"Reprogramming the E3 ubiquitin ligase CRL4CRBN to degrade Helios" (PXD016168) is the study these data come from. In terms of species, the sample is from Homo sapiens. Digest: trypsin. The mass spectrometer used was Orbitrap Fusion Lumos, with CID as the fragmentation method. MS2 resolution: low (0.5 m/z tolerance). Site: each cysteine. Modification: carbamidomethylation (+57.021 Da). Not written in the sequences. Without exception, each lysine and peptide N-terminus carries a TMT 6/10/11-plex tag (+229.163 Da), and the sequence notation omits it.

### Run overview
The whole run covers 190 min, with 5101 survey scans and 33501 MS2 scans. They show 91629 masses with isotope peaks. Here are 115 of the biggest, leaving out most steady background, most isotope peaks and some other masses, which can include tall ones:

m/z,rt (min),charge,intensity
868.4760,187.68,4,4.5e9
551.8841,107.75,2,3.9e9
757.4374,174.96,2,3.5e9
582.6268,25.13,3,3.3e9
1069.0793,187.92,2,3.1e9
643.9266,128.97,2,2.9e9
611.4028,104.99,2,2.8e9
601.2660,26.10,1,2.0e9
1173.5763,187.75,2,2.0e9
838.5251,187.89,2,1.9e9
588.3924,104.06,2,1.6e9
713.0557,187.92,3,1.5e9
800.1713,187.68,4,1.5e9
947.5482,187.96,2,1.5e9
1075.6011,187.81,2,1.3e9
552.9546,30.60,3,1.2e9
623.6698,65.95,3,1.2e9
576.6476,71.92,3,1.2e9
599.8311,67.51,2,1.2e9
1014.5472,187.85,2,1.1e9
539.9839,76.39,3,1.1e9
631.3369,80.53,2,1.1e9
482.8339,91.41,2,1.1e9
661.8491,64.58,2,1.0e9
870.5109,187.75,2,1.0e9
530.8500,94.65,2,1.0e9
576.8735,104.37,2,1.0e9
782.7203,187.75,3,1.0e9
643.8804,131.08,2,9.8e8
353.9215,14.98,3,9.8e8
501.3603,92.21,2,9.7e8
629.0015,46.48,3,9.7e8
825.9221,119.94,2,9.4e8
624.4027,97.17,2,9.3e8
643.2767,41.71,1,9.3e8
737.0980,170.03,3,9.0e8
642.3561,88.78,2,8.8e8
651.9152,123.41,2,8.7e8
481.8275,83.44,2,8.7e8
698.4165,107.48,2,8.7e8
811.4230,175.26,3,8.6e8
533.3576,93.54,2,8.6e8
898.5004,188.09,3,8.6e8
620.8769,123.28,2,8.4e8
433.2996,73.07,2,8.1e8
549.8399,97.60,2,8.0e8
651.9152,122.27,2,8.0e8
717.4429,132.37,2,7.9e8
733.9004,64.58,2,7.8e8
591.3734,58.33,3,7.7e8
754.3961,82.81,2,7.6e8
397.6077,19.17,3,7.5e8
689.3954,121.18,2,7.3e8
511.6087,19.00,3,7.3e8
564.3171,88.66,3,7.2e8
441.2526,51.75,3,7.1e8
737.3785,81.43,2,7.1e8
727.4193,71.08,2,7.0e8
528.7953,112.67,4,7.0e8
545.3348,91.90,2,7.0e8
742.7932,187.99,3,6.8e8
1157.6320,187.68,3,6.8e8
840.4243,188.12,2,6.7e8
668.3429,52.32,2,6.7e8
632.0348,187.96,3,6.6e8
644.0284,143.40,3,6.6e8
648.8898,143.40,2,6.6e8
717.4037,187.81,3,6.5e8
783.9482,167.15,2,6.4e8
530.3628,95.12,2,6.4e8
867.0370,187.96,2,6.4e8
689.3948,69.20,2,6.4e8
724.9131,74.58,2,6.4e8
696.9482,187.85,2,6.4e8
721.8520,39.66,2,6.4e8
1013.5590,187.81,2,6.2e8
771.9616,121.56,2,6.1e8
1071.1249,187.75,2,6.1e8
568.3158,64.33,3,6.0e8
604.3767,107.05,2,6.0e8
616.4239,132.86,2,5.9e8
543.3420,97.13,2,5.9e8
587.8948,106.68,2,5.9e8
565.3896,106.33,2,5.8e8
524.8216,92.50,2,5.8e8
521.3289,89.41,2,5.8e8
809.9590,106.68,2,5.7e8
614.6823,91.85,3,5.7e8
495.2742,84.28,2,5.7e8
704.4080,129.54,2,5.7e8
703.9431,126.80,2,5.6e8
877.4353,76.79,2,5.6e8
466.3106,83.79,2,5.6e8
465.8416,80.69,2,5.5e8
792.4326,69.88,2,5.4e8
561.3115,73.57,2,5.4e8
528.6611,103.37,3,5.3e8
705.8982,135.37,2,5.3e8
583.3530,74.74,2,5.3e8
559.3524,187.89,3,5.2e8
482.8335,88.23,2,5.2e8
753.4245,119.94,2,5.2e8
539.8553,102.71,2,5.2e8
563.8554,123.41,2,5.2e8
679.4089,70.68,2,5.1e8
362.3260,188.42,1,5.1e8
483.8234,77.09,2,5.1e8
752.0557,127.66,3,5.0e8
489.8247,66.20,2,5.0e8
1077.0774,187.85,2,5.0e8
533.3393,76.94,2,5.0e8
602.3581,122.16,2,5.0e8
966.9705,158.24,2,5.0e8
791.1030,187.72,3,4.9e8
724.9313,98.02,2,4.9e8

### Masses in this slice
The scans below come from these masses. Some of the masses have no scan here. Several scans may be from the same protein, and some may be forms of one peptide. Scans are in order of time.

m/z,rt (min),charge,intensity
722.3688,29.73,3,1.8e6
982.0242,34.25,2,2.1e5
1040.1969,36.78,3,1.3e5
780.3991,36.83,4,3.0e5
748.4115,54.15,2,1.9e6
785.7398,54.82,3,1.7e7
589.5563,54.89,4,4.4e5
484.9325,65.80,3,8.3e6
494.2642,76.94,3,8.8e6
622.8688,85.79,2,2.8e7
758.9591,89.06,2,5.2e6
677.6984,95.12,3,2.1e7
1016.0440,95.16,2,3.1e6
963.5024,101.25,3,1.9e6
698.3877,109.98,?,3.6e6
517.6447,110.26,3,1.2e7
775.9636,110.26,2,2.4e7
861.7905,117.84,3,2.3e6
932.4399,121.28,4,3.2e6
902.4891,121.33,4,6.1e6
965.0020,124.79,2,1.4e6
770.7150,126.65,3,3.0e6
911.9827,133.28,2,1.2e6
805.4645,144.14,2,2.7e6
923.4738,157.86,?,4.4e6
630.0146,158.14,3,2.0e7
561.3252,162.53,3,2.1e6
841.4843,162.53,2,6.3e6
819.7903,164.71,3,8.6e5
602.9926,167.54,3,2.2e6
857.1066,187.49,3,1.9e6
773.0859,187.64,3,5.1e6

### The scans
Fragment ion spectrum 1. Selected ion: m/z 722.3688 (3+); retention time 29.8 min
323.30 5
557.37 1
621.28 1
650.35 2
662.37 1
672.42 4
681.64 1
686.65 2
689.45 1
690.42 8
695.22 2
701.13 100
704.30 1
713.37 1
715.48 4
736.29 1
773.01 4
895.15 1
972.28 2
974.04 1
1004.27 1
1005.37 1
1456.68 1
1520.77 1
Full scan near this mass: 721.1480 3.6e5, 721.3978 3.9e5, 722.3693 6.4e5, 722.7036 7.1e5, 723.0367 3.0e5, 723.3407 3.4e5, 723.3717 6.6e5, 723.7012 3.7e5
Labelled peaks: y(3)++ +LRK = 323.30; y(11)++ = 715.48; y(12)++ +D = 773.01; b(3) +M(ox)ED = 621.28; b(4) +D = 736.29
Best hit: M(ox)EDDAQVGQGEDLRK
Confidence in the match: high, 90%

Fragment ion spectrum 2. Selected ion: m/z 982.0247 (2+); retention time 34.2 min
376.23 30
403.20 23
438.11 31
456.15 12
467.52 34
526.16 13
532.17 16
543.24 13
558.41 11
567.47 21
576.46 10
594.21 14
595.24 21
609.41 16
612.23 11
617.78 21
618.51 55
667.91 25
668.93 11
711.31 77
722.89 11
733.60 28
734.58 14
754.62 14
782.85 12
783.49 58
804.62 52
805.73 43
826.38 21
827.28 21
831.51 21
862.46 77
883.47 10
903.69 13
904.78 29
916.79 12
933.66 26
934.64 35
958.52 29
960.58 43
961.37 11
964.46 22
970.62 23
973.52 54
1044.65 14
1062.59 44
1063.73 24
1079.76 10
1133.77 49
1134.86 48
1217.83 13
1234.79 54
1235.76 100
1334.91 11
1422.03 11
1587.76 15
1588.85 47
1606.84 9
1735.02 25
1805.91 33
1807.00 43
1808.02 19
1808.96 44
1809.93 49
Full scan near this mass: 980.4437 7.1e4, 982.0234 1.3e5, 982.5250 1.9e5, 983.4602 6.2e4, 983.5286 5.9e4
Labelled peaks: none made
Best hit: unknown

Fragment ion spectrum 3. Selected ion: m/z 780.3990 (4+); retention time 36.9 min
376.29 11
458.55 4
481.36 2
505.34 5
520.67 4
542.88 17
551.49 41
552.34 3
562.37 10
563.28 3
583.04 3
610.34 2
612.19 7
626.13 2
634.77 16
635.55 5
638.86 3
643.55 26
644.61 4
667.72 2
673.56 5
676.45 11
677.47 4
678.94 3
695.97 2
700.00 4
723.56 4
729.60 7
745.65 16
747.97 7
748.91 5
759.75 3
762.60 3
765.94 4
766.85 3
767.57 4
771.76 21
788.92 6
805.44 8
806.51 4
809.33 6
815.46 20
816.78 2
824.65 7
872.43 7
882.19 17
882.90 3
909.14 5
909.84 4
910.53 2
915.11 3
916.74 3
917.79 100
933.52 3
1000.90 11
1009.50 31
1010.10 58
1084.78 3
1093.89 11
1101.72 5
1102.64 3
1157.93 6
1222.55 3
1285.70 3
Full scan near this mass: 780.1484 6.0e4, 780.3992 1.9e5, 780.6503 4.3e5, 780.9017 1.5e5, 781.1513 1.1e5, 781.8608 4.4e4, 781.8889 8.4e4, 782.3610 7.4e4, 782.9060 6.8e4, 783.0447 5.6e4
Labelled peaks: y(1) +K = 376.29; y(2) +E = 505.34; y(3) +G = 562.37; y(4) +N = 676.45; y(5) +E = 805.44; y(6) +Q = 933.52; y(8) +PA = 1101.72; y(8)++ = 551.49; y(10) +PS = 1285.70; y(10)++ = 643.55; y(11)++ +A = 678.94; y(13)++ +AD = 771.76; b(9)++ = 745.65; b(11)++ +SA = 824.65; b(12)++ +D = 882.19; b(13)++ +A = 917.79; b(15)++ +PS = 1009.50; b(17)++ +PA = 1093.89; y(14)++ or b(11)-H2O++ = 815.46; b(15)-H2O++ or b(15)-NH3++ = 1000.90; y(3) isotope = 563.28; y(4) isotope = 677.47; y(5) isotope = 806.51; y(8) isotope = 1102.64
Best hit: TKTDDQENVSADAPSPAQENGEK
Confidence in the match: very high, 99%

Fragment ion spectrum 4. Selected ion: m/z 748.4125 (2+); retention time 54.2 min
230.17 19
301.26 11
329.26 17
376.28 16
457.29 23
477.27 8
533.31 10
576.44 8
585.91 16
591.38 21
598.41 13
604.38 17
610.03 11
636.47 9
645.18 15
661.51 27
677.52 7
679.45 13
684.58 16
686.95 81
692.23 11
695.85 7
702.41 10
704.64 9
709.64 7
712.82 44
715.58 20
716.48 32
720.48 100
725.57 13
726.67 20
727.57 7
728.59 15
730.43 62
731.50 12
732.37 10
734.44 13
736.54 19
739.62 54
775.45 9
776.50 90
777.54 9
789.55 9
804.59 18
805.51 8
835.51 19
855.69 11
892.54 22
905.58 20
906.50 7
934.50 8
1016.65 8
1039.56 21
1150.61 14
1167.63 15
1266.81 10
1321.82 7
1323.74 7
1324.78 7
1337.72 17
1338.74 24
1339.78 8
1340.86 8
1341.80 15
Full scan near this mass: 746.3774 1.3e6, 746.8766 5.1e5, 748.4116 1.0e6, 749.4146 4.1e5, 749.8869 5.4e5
Labelled peaks: y(1) +K = 376.28; y(2) +T = 477.27; y(3) +N = 591.38; y(4) +E = 720.48; y(5) +N(deam) = 835.51; y(6) +G = 892.54; y(7) +F = 1039.56; y(8) +Q = 1167.63; b(1) +V = 329.26; b(2) +Q = 457.29; b(3) +F = 604.38; b(4) +G = 661.51; b(5) +N(deam) = 776.50; b(6) +E = 905.58; y(8)-NH3 = 1150.61; a(1) = 301.26; a(3) = 576.44; parent-H2O++ = 739.62; b(5) isotope = 777.54; b(6) isotope = 906.50
Best hit: VQFGN(deam)ENTK
Confidence in the match: very high, 99%

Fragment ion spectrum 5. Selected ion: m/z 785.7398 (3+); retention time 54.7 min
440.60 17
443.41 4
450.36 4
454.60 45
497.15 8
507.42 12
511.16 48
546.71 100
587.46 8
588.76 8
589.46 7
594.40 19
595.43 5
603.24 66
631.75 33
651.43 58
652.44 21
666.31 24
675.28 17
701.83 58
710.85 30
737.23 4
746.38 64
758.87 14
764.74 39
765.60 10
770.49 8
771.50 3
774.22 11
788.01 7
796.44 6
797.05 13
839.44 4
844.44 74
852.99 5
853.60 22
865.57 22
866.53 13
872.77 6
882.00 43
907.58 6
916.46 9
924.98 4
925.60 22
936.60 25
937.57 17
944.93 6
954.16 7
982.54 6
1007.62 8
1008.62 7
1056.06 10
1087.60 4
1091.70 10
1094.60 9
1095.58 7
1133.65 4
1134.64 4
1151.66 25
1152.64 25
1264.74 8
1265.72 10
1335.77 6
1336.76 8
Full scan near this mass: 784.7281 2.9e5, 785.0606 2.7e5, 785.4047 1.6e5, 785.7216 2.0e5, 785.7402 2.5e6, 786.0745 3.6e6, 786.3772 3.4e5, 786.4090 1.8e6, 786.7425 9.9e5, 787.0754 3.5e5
Labelled peaks: y(4) = 450.36; y(5) +G = 507.42; y(6) +S = 594.40; y(7) +G = 651.43; y(9) +TL = 865.57; y(10) +A = 936.60; y(11) +A = 1007.62; y(12) +S = 1094.60; y(13) +G = 1151.66; y(14) +I = 1264.74; y(15) +A = 1335.77; b(7) = 770.49; b(8) +H = 907.58; b(8)++ = 454.60; b(9)++ +L = 511.16; b(10) +A = 1091.70; b(10)++ = 546.71; b(11)++ +I = 603.24; b(12)++ +G = 631.75; b(13)++ +S = 675.28; b(14)++ +A = 710.85; b(15)++ +A = 746.38; y(13)-H2O = 1133.65; y(13)-NH3 = 1134.64; b(18)-H2O++ = 872.77; y(6) isotope = 595.43; y(7) isotope = 652.44; b(7) isotope = 771.50; y(9) isotope = 866.53; y(10) isotope = 937.57; y(11) isotope = 1008.62; y(12) isotope = 1095.58
Best hit: GPGQGSGHLAIGSAATLGSGGM(ox)AR
Confidence in the match: very high, 99%

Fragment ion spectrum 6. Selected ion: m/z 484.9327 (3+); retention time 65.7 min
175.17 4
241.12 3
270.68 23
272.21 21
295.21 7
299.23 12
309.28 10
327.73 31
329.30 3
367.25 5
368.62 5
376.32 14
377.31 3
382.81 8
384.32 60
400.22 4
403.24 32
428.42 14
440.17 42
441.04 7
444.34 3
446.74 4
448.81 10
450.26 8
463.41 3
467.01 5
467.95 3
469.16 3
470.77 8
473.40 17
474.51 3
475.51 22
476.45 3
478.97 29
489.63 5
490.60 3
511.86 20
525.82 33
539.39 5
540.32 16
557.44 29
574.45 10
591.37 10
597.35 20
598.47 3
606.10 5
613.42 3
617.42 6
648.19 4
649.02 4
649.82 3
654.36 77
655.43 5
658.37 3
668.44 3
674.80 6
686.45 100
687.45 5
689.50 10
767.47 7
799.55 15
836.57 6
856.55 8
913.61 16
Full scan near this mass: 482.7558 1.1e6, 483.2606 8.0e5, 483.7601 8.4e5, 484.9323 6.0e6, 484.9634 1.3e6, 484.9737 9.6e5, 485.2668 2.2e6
Labelled peaks: y(1) +R = 175.17; y(2) +P = 272.21; y(3) +M = 403.24; y(4) +H = 540.32; y(4)++ = 270.68; y(5) +G = 597.35; y(5)++ = 299.23; y(6) +G = 654.36; y(6)++ = 327.73; y(7) +L = 767.47; y(7)++ = 384.32; y(8)++ +E = 448.81; b(1) +V = 329.30; b(2) +V = 428.42; b(3) +E = 557.44; b(4) +E = 686.45; b(5) +L = 799.55; b(6) +G = 856.55; b(7) +G = 913.61; b(8)++ +H = 525.82; b(9)++ +M = 591.37; b(3)-H2O = 539.39; b(4)-H2O = 668.44; parent-H2O+++ = 478.97; y(5) isotope = 598.47; y(6) isotope = 655.43; b(4) isotope = 687.45
Best hit: VVEELGGHMPR
Confidence in the match: very high, 99%

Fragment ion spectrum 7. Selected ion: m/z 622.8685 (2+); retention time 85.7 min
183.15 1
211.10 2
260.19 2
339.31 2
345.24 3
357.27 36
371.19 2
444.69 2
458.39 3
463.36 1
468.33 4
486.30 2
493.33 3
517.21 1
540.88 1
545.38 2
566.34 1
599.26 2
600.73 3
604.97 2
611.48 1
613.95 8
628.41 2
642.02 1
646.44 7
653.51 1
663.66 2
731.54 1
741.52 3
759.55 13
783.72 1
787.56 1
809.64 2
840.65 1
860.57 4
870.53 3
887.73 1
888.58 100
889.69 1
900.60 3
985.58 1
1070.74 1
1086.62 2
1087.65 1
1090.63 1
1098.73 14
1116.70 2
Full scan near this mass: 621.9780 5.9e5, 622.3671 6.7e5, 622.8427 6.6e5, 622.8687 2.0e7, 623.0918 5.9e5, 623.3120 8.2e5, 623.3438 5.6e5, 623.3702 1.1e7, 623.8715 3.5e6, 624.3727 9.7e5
Labelled peaks: none made
Best hit: no confident match

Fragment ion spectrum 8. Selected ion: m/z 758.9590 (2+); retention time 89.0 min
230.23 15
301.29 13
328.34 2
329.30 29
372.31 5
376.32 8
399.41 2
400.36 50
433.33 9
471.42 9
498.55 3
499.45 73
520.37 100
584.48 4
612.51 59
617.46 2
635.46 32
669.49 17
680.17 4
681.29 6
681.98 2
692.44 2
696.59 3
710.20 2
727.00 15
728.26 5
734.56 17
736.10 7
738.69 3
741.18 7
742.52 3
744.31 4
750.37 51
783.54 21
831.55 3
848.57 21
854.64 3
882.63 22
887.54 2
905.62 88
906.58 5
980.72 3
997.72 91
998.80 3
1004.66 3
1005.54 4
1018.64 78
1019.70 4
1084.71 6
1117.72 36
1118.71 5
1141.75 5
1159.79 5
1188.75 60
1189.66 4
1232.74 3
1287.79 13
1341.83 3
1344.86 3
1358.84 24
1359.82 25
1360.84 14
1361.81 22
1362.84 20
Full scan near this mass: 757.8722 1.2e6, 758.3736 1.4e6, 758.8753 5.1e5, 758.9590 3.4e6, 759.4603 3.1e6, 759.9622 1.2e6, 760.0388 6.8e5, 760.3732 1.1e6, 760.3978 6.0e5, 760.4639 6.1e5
Labelled peaks: y(1) +K = 376.32; y(2) +G = 433.33; y(3) +S = 520.37; y(4) +D = 635.46; y(5) +V = 734.56; y(6) +N = 848.57; y(7) +G = 905.62; y(8) +L = 1018.64; y(9) +V = 1117.72; y(10) +A = 1188.75; b(1) +V = 329.30; b(2) +A = 400.36; b(3) +V = 499.45; b(4) +L = 612.51; b(5) +G = 669.49; b(6) +N = 783.54; b(7) +V = 882.63; b(8) +D = 997.72; b(9) +S = 1084.71; b(10) +G = 1141.75; y(4)-H2O = 617.46; y(6)-NH3 = 831.55; y(7)-H2O = 887.54; b(8)-NH3 = 980.72; a(1) = 301.29; a(2) = 372.31; a(3) = 471.42; a(4) = 584.48; a(7) = 854.64; parent-H2O++ = 750.37; y(7) isotope = 906.58; b(8) isotope = 998.80; y(8) isotope = 1019.70; y(9) isotope = 1118.71; y(10) isotope = 1189.66
Best hit: VAVLGNVDSGK
Confidence in the match: very high, 99%

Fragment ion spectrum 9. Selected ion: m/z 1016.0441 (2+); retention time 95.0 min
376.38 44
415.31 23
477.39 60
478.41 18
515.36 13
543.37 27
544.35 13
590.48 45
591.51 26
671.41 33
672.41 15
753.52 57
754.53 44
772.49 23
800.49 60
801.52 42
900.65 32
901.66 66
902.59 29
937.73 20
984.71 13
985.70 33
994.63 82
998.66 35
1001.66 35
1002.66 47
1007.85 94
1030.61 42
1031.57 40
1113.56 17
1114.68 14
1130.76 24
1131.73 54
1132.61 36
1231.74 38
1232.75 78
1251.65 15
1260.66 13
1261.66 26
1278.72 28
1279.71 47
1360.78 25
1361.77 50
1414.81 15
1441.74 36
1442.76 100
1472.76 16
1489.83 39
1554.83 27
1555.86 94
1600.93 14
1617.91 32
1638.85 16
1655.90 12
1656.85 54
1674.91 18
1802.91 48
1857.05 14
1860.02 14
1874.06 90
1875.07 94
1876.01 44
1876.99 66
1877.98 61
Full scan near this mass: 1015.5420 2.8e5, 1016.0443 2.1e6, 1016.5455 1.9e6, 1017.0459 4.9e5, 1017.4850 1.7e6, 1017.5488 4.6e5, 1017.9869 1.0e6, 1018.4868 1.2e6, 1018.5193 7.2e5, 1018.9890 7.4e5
Labelled peaks: y(1) +K = 376.38; y(2) +T = 477.39; y(3) +L = 590.48; y(4) +Y = 753.52; y(5) +F = 900.65; y(6) +T = 1001.66; y(7) +E = 1130.76; y(8) +T = 1231.74; y(9) +E = 1360.78; b(2) +GQ = 415.31; b(3) +Q = 543.37; b(4) +Q = 671.41; b(5) +E = 800.49; b(6) +T = 901.66; b(7) +E = 1030.61; b(8) +T = 1131.73; b(9) +F = 1278.72; b(10) +Y = 1441.74; b(11) +L = 1554.83; b(12) +T = 1655.90; y(6)-NH3 = 984.71; b(8)-H2O = 1113.56; b(9)-H2O = 1260.66; b(9)-NH3 = 1261.66; b(12)-NH3 = 1638.85; a(3) = 515.36; a(5) = 772.49; y(2) isotope = 478.41; b(3) isotope = 544.35; b(4) isotope = 672.41; b(6) isotope = 902.59; b(8)-H2O isotope = 1114.68; b(8) isotope = 1132.61
Best hit: GQQQETETFYLTK
Confidence in the match: very high, 99%

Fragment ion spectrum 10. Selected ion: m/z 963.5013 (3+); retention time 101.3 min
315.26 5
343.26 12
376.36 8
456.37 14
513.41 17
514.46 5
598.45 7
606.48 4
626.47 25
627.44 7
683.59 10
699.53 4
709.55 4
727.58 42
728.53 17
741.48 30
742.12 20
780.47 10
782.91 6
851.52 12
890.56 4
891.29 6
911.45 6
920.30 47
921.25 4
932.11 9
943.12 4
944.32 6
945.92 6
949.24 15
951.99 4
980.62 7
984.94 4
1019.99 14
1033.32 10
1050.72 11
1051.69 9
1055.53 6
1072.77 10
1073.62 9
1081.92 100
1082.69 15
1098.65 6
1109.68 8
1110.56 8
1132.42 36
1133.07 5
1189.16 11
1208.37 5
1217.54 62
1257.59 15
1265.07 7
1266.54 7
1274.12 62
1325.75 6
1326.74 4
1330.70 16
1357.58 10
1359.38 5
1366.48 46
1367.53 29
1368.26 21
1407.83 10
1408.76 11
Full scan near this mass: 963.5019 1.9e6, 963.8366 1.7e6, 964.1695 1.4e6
Labelled peaks: y(1) +K = 376.36; y(3) +TE = 606.48; y(5) +SS = 780.47; y(6) +A = 851.52; y(7) +E = 980.62; y(8) +E = 1109.68; y(10) +SE = 1325.75; y(11)++ +R = 741.48; y(16)++ = 920.30; y(18)++ +PE = 1033.32; y(19)++ +P = 1081.92; y(20)++ +T = 1132.42; y(22)++ +GL = 1217.54; y(23)++ +L = 1274.12; b(1) +L = 343.26; b(2) +L = 456.37; b(3) +G = 513.41; b(4) +L = 626.47; b(5) +T = 727.58; b(8) +PPE = 1050.72; b(13) = 1407.83; b(16)++ +RSE = 890.56; b(18)++ +EE = 1019.99; b(20)++ +AS = 1098.65; b(23)++ +STE = 1257.59; y(19)-H2O++ = 1072.77; b(5)-H2O = 709.55; b(21)-H2O++ = 1133.07; a(1) = 315.26; a(4) = 598.45; a(5) = 699.53; b(3) isotope = 514.46; b(4) isotope = 627.44; b(5) isotope = 728.53; y(10) isotope = 1326.74; b(13) isotope = 1408.76
Best hit: LLGLTPPEGGAGDRSEEEASSTEK
Confidence in the match: very high, 99%

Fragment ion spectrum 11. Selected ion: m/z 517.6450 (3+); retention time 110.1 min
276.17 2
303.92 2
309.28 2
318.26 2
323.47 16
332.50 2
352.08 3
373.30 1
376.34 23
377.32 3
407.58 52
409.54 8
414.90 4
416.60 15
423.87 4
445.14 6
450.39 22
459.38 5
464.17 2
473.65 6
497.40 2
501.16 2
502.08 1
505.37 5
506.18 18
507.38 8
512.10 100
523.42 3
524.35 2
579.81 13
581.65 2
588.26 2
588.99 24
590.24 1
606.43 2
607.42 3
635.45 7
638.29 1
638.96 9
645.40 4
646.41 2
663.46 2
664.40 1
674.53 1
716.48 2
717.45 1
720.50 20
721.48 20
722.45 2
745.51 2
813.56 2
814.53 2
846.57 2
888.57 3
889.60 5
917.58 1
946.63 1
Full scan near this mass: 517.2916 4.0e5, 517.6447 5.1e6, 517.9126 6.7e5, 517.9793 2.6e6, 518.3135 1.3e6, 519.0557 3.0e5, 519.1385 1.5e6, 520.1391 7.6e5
Labelled peaks: y(1) +K = 376.34; y(2) +E = 505.37; y(3) +T = 606.43; y(3)++ = 303.92; y(6)++ +PAG = 416.60; y(8)++ +TL = 523.42; b(3) +YIT = 607.42; b(4) +L = 720.50; b(5)++ +P = 409.54; b(6) +A = 888.57; y(4)-H2O = 645.40; y(5)-H2O = 716.48; y(6)-H2O++ = 407.58; parent-H2O+++ = 512.10; y(1) isotope = 377.32; y(5)-H2O isotope = 717.45
Best hit: YITLPAGTEK
Confidence in the match: very high, 99%

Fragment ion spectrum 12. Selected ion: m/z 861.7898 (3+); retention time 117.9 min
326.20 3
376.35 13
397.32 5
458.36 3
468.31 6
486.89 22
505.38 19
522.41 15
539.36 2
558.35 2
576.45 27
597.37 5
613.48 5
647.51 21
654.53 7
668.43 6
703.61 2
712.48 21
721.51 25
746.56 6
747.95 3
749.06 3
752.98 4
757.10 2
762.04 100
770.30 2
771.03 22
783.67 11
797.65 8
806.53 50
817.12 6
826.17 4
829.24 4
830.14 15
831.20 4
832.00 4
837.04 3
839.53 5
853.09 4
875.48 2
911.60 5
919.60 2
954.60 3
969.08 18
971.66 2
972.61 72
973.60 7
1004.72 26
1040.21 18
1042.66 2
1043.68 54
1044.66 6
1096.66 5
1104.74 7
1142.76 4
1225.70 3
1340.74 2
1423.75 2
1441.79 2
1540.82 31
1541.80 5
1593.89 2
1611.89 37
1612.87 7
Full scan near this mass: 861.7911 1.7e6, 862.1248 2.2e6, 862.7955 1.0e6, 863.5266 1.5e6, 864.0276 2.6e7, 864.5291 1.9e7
Labelled peaks: y(1) +K = 376.35; y(2) +E = 505.38; y(3) +A = 576.45; y(4) +A = 647.51; y(5) +V = 746.56; y(6) +E = 875.48; y(7) +P = 972.61; y(7)++ = 486.89; y(8) +A = 1043.68; y(8)++ = 522.41; y(9) +V = 1142.76; y(14)++ = 837.04; b(2) +LD = 458.36; b(4) +PV = 654.53; b(5) +E = 783.67; b(6) +Q = 911.60; b(8) +GQ = 1096.66; b(9) +E = 1225.70; b(10) +D = 1340.74; b(11) +T = 1441.79; b(11)++ = 721.51; b(12) +V = 1540.82; b(12)++ = 771.03; b(13) +A = 1611.89; b(13)++ = 806.53; b(15)++ +PE = 919.60; b(16)++ +V = 969.08; b(17)++ +A = 1004.72; b(18)++ +A = 1040.21; b(19)++ +E = 1104.74; y(3)-H2O = 558.35; y(7)-H2O = 954.60; b(11)-H2O = 1423.75; b(11)-H2O++ = 712.48; b(12)-H2O++ = 762.04; b(13)-H2O = 1593.89; b(13)-H2O++ = 797.65; y(7) isotope = 973.60; y(8) isotope = 1044.66; b(12) isotope = 1541.80; b(13) isotope = 1612.87
Best hit: LDPVEQGQEDTVAPEVAAEK
Confidence in the match: very high, 99%

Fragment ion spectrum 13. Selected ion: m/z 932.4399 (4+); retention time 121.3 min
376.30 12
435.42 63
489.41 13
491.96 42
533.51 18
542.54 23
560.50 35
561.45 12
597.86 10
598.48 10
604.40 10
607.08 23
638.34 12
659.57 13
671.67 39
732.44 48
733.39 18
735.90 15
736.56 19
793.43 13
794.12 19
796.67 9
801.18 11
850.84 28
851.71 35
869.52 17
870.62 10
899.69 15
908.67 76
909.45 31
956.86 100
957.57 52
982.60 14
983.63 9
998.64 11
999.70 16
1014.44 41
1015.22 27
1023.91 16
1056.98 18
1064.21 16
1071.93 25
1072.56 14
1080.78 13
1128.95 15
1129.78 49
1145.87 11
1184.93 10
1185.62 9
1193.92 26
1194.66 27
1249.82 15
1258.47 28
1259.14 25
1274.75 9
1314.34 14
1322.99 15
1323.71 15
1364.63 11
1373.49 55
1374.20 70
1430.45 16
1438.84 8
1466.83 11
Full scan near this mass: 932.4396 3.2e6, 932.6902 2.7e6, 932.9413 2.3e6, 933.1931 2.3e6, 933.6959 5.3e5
Labelled peaks: y(1) +K = 376.30; y(2) +L = 489.41; y(3) +A = 560.50; y(4) +V = 659.57; y(5) +H = 796.67; y(7) +SD = 998.64; y(9) +FE = 1274.75; y(11)++ +YY = 801.18; y(16)++ = 1071.93; y(17)++ +D = 1128.95; y(18)++ +E = 1193.92; y(19)++ +E = 1258.47; y(20)++ +E = 1322.99; y(21)++ +T = 1373.49; b(4) = 604.40; b(5) +Q = 732.44; b(6) +H = 869.52; b(6)++ = 435.42; b(7) +I = 982.60; b(7)++ = 491.96; b(9)++ +TE = 607.08; b(10)++ +E = 671.67; b(11)++ +E = 735.90; b(12)++ +D = 793.43; b(14)++ +DD = 908.67; b(17)++ +PDV = 1064.21; b(18)++ +Y = 1145.87; b(9)-H2O = 1194.66; b(10)-H2O = 1323.71; y(14)+++ or y(9)++ = 638.34; b(13)++ or y(12)++ = 850.84; b(15)++ or y(14)++ = 956.86; b(16)++ or y(15)++ = 1014.44; y(3) isotope = 561.45; b(5) isotope = 733.39; b(6) isotope = 870.62; b(7) isotope = 983.63
Best hit: ESASQHITEEEDDDPDVYYFESDHVALK
Confidence in the match: very high, 99%

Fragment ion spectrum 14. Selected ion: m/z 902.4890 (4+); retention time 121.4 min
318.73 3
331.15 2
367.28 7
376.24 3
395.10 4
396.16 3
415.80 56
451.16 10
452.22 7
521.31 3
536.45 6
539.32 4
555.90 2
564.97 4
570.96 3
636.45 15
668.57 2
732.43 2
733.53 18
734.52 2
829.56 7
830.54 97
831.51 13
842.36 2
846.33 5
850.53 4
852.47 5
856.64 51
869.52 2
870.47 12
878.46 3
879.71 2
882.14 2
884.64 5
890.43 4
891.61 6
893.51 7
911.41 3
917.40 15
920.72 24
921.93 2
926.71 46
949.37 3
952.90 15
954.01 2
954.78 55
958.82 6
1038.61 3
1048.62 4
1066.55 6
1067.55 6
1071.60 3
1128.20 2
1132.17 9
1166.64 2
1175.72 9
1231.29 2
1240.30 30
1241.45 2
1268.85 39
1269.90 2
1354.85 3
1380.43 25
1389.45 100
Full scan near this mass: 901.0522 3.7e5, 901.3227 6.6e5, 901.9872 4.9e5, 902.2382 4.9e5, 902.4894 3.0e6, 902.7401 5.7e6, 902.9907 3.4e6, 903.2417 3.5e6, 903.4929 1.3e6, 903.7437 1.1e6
Labelled peaks: y(1) +K = 376.24; y(2) +Y = 539.32; y(3) +P = 636.45; y(3)++ = 318.73; y(4) +P = 733.53; y(5) +P = 830.54; y(5)++ = 415.80; y(6) +S = 917.40; y(8) +PG = 1071.60; y(8)++ = 536.45; y(9)++ +G = 564.97; b(1) +H = 367.28; b(6) = 878.46; b(8)++ +YV = 570.96; b(10) +VD = 1354.85; b(11)++ +K = 856.64; b(13)++ +PV = 954.78; b(15)++ +PE = 1067.55; b(16)++ +E = 1132.17; b(18)++ +SE = 1240.30; b(19)++ +G = 1268.85; b(22)++ +PGS = 1389.45; b(22)+++ = 926.71; b(18)-H2O++ = 1231.29; b(22)-H2O++ = 1380.43; b(17)++ or y(18)-H2O++ = 1175.72; y(4) isotope = 734.52; y(5) isotope = 831.51
Best hit: HTEAPLYVVDKPVPEESEGPGSPPPYK
Confidence in the match: very high, 99%

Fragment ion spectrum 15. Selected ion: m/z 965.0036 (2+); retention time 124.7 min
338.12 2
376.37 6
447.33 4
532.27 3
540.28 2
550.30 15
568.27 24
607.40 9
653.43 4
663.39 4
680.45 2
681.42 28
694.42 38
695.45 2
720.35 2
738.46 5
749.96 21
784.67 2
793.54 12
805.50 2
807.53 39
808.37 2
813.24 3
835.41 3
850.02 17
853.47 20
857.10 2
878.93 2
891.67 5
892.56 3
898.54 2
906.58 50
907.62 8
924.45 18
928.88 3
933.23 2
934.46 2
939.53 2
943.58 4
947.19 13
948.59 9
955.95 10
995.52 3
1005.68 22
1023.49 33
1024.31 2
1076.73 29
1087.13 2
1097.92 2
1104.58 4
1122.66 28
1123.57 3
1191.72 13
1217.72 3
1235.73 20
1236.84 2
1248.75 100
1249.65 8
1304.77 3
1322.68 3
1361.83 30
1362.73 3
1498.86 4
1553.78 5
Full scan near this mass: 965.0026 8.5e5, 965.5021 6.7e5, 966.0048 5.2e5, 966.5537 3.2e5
Labelled peaks: none made
Best hit: no confident match

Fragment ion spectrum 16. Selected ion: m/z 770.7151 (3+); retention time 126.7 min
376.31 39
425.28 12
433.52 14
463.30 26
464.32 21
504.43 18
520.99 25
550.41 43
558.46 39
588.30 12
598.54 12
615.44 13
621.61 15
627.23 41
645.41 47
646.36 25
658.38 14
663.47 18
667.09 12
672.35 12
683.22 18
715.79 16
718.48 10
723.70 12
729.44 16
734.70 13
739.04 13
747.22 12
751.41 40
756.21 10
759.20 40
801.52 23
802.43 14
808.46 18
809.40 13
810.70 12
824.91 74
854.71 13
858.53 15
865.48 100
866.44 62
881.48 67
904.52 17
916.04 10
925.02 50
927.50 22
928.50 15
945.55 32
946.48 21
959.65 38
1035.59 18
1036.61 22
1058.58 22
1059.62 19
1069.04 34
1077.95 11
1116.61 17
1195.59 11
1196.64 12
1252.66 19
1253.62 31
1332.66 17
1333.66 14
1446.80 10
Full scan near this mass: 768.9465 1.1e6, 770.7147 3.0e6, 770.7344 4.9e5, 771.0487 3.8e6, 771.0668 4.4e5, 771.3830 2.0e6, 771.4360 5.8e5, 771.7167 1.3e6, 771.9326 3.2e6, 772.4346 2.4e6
Labelled peaks: y(3) +LHR = 425.28; y(4) +Y = 588.30; y(5) +G = 645.41; y(6) +Y = 808.46; y(7) +G = 865.48; y(7)++ = 433.52; y(9) +GI = 1035.59; y(10) +C = 1195.59; y(10)++ = 598.54; y(11) +G = 1252.66; y(11)++ = 627.23; b(4) = 615.44; b(5) +G = 672.35; b(6) +E = 801.52; b(7) +G = 858.53; b(8) +S = 945.55; b(9) +L = 1058.58; b(12) +GCG = 1332.66; b(12)++ = 667.09; b(13)++ +I = 723.70; b(8)-H2O = 927.50; b(10)++ or b(3) = 558.46; y(5) isotope = 646.36; b(6) isotope = 802.43; y(7) isotope = 866.44; b(8)-H2O isotope = 928.50; b(8) isotope = 946.48; b(12) isotope = 1333.66
Best hit: AAWGGEGSLGCGIGYGYLHR
Confidence in the match: very high, 99%

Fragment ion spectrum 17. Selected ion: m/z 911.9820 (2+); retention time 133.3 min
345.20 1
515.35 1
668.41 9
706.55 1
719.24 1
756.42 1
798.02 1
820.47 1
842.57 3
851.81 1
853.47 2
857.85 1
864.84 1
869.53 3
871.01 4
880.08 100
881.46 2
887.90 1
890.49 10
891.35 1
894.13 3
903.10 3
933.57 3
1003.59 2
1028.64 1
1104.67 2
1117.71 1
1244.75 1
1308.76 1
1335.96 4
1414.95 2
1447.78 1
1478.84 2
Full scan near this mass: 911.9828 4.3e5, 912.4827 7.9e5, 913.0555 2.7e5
Labelled peaks: y(8) = 890.49; y(9) +L = 1003.59; b(3) +DGL = 515.35; b(6) +GM(ox)T = 820.47; b(7) +L = 933.57; parent-H2O++ = 903.10; y(8) isotope = 891.35
Best hit: DGLGM(ox)TLPSPSFTVR
Confidence in the match: high, 90%

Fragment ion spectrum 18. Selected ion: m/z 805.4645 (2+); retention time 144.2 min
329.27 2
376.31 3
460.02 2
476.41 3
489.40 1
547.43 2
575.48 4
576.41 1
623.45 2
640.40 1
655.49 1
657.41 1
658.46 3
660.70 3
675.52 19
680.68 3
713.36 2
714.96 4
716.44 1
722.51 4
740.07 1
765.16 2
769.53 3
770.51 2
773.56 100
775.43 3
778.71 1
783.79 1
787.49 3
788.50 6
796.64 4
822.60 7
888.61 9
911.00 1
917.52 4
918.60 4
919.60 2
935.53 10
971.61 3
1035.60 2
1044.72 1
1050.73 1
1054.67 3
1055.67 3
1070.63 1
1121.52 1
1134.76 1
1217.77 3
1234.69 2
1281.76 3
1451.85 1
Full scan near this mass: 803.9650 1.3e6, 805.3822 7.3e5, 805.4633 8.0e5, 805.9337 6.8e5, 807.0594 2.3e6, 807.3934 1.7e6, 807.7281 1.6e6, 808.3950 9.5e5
Labelled peaks: y(1) +K = 376.31; y(2) +L = 489.40; y(6) = 888.61; y(7) +M(ox) = 1035.60; y(9) +FV = 1281.76; b(1) +V = 329.27; b(2) +F = 476.41; b(3) +V = 575.48; b(4) +M(ox) = 722.51; b(9) = 1234.69; y(5)-H2O = 773.56; b(9)-NH3 = 1217.77; a(3) = 547.43; parent-H2O++ = 796.64; b(3) isotope = 576.41
Best hit: VFVM(ox)PNGMLK
Confidence in the match: high, 90%

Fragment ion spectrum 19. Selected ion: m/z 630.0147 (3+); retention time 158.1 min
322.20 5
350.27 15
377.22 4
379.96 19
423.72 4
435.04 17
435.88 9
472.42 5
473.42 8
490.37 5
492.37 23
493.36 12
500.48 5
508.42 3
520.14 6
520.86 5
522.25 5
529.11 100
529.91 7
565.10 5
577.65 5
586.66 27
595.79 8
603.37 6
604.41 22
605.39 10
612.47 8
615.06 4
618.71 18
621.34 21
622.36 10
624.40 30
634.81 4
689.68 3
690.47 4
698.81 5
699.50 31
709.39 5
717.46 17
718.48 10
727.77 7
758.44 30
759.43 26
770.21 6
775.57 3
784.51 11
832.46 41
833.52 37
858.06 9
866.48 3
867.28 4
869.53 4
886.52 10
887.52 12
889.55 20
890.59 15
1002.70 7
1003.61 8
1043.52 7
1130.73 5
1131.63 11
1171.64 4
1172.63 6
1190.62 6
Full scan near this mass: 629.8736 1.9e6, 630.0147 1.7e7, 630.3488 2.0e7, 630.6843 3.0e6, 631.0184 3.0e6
Labelled peaks: y(2) +FR = 322.20; y(4) +GI = 492.37; y(5) +E = 621.34; y(6) +H = 758.44; y(6)++ = 379.96; y(7) +Q = 886.52; y(8)++ +L = 500.48; y(9)++ +G = 529.11; y(10) +N(deam) = 1171.64; y(10)++ = 586.66; b(1) +F = 377.22; b(2) +I = 490.37; b(3) +N = 604.41; b(4) +L = 717.46; b(5) +N(deam) = 832.46; b(6) +G = 889.55; b(7) +L = 1002.70; b(8) +Q = 1130.73; y(5)-H2O = 603.37; b(2)-H2O = 472.42; parent-H2O+++ = 624.40; b(3) isotope = 605.39; y(5) isotope = 622.36
Best hit: FINLN(deam)GLQHEGIFR
Confidence in the match: very high, 99%

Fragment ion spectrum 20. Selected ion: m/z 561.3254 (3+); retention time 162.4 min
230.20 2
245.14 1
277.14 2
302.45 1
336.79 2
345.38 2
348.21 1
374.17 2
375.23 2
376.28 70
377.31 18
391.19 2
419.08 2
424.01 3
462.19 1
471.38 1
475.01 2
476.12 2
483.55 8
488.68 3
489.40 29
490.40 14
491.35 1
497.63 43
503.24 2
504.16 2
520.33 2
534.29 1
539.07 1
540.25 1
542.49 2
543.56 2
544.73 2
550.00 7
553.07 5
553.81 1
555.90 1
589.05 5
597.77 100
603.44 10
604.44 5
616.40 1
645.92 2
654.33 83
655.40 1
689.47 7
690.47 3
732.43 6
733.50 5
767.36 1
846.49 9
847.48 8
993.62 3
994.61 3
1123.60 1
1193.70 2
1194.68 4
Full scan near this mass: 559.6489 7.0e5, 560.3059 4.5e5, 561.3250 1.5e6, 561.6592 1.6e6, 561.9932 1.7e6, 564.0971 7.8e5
Labelled peaks: y(1) +K = 376.28; y(2) +L = 489.40; y(4) +EA = 689.47; y(4)++ = 345.38; y(5)++ +F = 419.08; b(3) +M(ox)II = 603.44; b(4) +E = 732.43; b(5) +N = 846.49; b(5)++ = 424.01; b(6) +F = 993.62; b(6)++ = 497.63; b(8)++ +EA = 597.77; b(9)++ +L = 654.33; y(3)-H2O = 542.49; b(7)-H2O++ = 553.07; b(3) isotope = 604.44; y(4) isotope = 690.47
Best hit: M(ox)IIENFEALK
Confidence in the match: very high, 99%

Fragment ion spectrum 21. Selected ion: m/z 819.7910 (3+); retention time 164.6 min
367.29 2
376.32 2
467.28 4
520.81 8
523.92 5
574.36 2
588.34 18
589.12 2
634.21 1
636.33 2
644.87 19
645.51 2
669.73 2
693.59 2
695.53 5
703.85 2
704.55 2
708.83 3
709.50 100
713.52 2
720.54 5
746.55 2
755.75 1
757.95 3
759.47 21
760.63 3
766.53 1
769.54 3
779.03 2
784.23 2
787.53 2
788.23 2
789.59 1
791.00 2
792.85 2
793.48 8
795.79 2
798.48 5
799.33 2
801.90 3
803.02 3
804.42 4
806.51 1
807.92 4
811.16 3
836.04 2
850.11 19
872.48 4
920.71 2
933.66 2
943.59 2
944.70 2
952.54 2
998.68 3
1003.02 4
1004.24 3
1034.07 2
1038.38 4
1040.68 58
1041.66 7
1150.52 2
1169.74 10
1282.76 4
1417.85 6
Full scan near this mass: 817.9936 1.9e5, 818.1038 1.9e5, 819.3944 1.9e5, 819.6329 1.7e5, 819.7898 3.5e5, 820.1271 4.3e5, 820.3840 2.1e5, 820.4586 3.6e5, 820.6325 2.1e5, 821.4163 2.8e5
Labelled peaks: y(7) = 759.47; y(8) +L = 872.48; y(10) +PA = 1040.68; y(10)++ = 520.81; y(11) +E = 1169.74; y(12) +L = 1282.76; b(1) +H = 367.29; b(6) = 804.42; b(7)++ +E = 467.28; b(8)++ +L = 523.92; b(9)++ +E = 588.34; b(10)++ +L = 644.87; b(11) +E = 1417.85; b(11)++ = 709.50; b(12)++ +P = 757.95; b(13)++ +A = 793.48; b(14)++ +L = 850.11; b(17)++ +PAE = 998.68; y(7) isotope = 760.63; y(10) isotope = 1041.66
Best hit: HPGLAVELELEPALPAESVTR
Confidence in the match: very high, 99%

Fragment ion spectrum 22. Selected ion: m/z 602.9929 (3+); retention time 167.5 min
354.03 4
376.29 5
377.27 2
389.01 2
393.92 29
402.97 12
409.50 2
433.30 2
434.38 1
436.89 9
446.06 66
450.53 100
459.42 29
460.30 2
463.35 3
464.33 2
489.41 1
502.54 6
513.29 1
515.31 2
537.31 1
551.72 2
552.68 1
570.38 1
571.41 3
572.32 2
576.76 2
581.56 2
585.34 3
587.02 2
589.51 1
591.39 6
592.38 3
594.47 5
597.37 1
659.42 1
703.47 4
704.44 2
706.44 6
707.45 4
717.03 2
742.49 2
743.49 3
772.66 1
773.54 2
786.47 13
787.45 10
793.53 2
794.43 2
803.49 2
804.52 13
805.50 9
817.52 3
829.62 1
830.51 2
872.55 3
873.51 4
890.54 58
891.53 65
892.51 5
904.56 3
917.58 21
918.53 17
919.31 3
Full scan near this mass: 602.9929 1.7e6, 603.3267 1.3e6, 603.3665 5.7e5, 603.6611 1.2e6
Against scan 17, this peptide measures about 15.99 Da lighter. The peaks in common include scan 17's y(8). Shifted by that mass: scan 17's b(6) to 804.52, b(7) to 917.58.
Labelled peaks: y(6) = 706.44; y(7) +S = 793.53; y(8) +P = 890.54; y(8)++ = 446.06; y(9)++ +L = 502.54; b(6) = 804.52; b(6)++ = 402.97; b(7) +L = 917.58; b(7)++ = 459.42; y(8)-H2O = 872.55; y(8)-NH3 = 873.51; y(8)-H2O++ = 436.89; b(6)-H2O = 786.47; b(7)-H2O++ = 450.53
Best hit: DGLGMTLPSPSFTVR
Confidence in the match: very high, 99%

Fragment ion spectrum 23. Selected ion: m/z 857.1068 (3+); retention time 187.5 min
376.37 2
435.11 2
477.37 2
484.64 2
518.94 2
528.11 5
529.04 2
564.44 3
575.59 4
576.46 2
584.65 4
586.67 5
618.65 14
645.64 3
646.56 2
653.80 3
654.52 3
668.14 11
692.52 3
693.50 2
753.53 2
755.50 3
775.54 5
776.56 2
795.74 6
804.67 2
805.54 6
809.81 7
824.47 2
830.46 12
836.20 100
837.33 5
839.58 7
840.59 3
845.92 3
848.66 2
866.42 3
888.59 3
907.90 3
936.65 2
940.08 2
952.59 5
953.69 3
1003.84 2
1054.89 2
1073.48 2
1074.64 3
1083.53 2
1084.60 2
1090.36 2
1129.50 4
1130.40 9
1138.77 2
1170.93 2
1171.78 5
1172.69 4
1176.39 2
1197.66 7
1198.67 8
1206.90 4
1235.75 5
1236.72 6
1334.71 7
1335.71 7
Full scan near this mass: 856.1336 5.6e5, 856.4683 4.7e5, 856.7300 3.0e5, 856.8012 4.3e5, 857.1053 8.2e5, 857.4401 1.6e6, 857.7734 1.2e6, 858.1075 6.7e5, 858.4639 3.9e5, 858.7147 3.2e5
Labelled peaks: y(1) +K = 376.37; y(2) +T = 477.37; y(3) +S = 564.44; y(4) +Q = 692.52; y(5) +M(ox) = 839.58; y(7) +WI = 1138.77; y(8) +P = 1235.75; y(8)++ = 618.65; b(5) = 805.54; b(7) +FM = 1083.53; b(8) +N = 1197.66; b(9) +H = 1334.71; b(9)++ = 668.14; y(4) isotope = 693.50; y(5) isotope = 840.59; b(9) isotope = 1335.71
Best hit: MTITEFMNHPWIM(ox)QSTK
Confidence in the match: very high, 99%

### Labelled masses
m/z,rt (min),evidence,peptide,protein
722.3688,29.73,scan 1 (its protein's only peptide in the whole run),M(ox)EDDAQVGQGEDLRK,HECA (rests on one peptide)
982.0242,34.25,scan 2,no label,-
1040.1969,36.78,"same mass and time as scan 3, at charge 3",TKTDDQENVSADAPSPAQENGEK,NARF
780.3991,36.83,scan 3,TKTDDQENVSADAPSPAQENGEK,NARF
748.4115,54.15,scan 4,VQFGN(deam)ENTK,RBM26
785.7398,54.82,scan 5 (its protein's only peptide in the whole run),GPGQGSGHLAIGSAATLGSGGM(ox)AR,ACAP1 (rests on one peptide)
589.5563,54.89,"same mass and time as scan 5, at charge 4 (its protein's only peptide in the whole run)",GPGQGSGHLAIGSAATLGSGGM(ox)AR,ACAP1 (rests on one peptide)
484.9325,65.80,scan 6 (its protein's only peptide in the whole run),VVEELGGHMPR,MUTYH (rests on one peptide)
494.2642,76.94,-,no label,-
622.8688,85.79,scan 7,no label,-
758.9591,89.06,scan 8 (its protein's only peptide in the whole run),VAVLGNVDSGK,GTPBP2 (rests on one peptide)
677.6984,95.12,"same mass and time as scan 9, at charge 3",GQQQETETFYLTK,ARHGAP4
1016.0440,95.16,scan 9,GQQQETETFYLTK,ARHGAP4
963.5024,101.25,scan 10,LLGLTPPEGGAGDRSEEEASSTEK,NOL12
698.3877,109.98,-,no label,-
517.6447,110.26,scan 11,YITLPAGTEK,ARHGAP4
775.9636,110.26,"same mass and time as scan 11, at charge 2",YITLPAGTEK,ARHGAP4
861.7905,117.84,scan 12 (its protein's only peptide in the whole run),LDPVEQGQEDTVAPEVAAEK,CDYL (rests on one peptide)
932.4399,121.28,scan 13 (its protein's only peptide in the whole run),ESASQHITEEEDDDPDVYYFESDHVALK,ZZZ3 (rests on one peptide)
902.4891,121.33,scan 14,HTEAPLYVVDKPVPEESEGPGSPPPYK,PTK7
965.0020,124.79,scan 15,no label,-
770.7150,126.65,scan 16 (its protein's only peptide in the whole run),AAWGGEGSLGCGIGYGYLHR,GORASP1 (rests on one peptide)
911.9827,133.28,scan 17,DGLGM(ox)TLPSPSFTVR,PHF8
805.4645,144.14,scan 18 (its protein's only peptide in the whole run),VFVM(ox)PNGMLK,PSME3 (rests on one peptide)
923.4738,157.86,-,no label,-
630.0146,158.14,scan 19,FINLN(deam)GLQHEGIFR,ARHGAP4
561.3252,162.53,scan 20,M(ox)IIENFEALK,RBM26
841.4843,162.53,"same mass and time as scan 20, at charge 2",M(ox)IIENFEALK,RBM26
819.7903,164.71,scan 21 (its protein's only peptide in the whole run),HPGLAVELELEPALPAESVTR,FBXL8 (rests on one peptide)
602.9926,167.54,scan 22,DGLGMTLPSPSFTVR,PHF8
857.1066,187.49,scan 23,MTITEFMNHPWIM(ox)QSTK,MAPKAPK2
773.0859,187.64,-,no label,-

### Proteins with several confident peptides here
- Scans 4 and 20: 2 peptides of RNA-binding protein 26 (RBM26, Q5T8P6). These scans cover residues 5-14 and 525-533 of its 1007 residues.
- Scans 9, 11 and 19: 3 peptides of Rho GTPase-activating protein 4 (ARHGAP4, P98171). These scans cover residues 431-443, 530-543 and 799-808 of its 946 residues.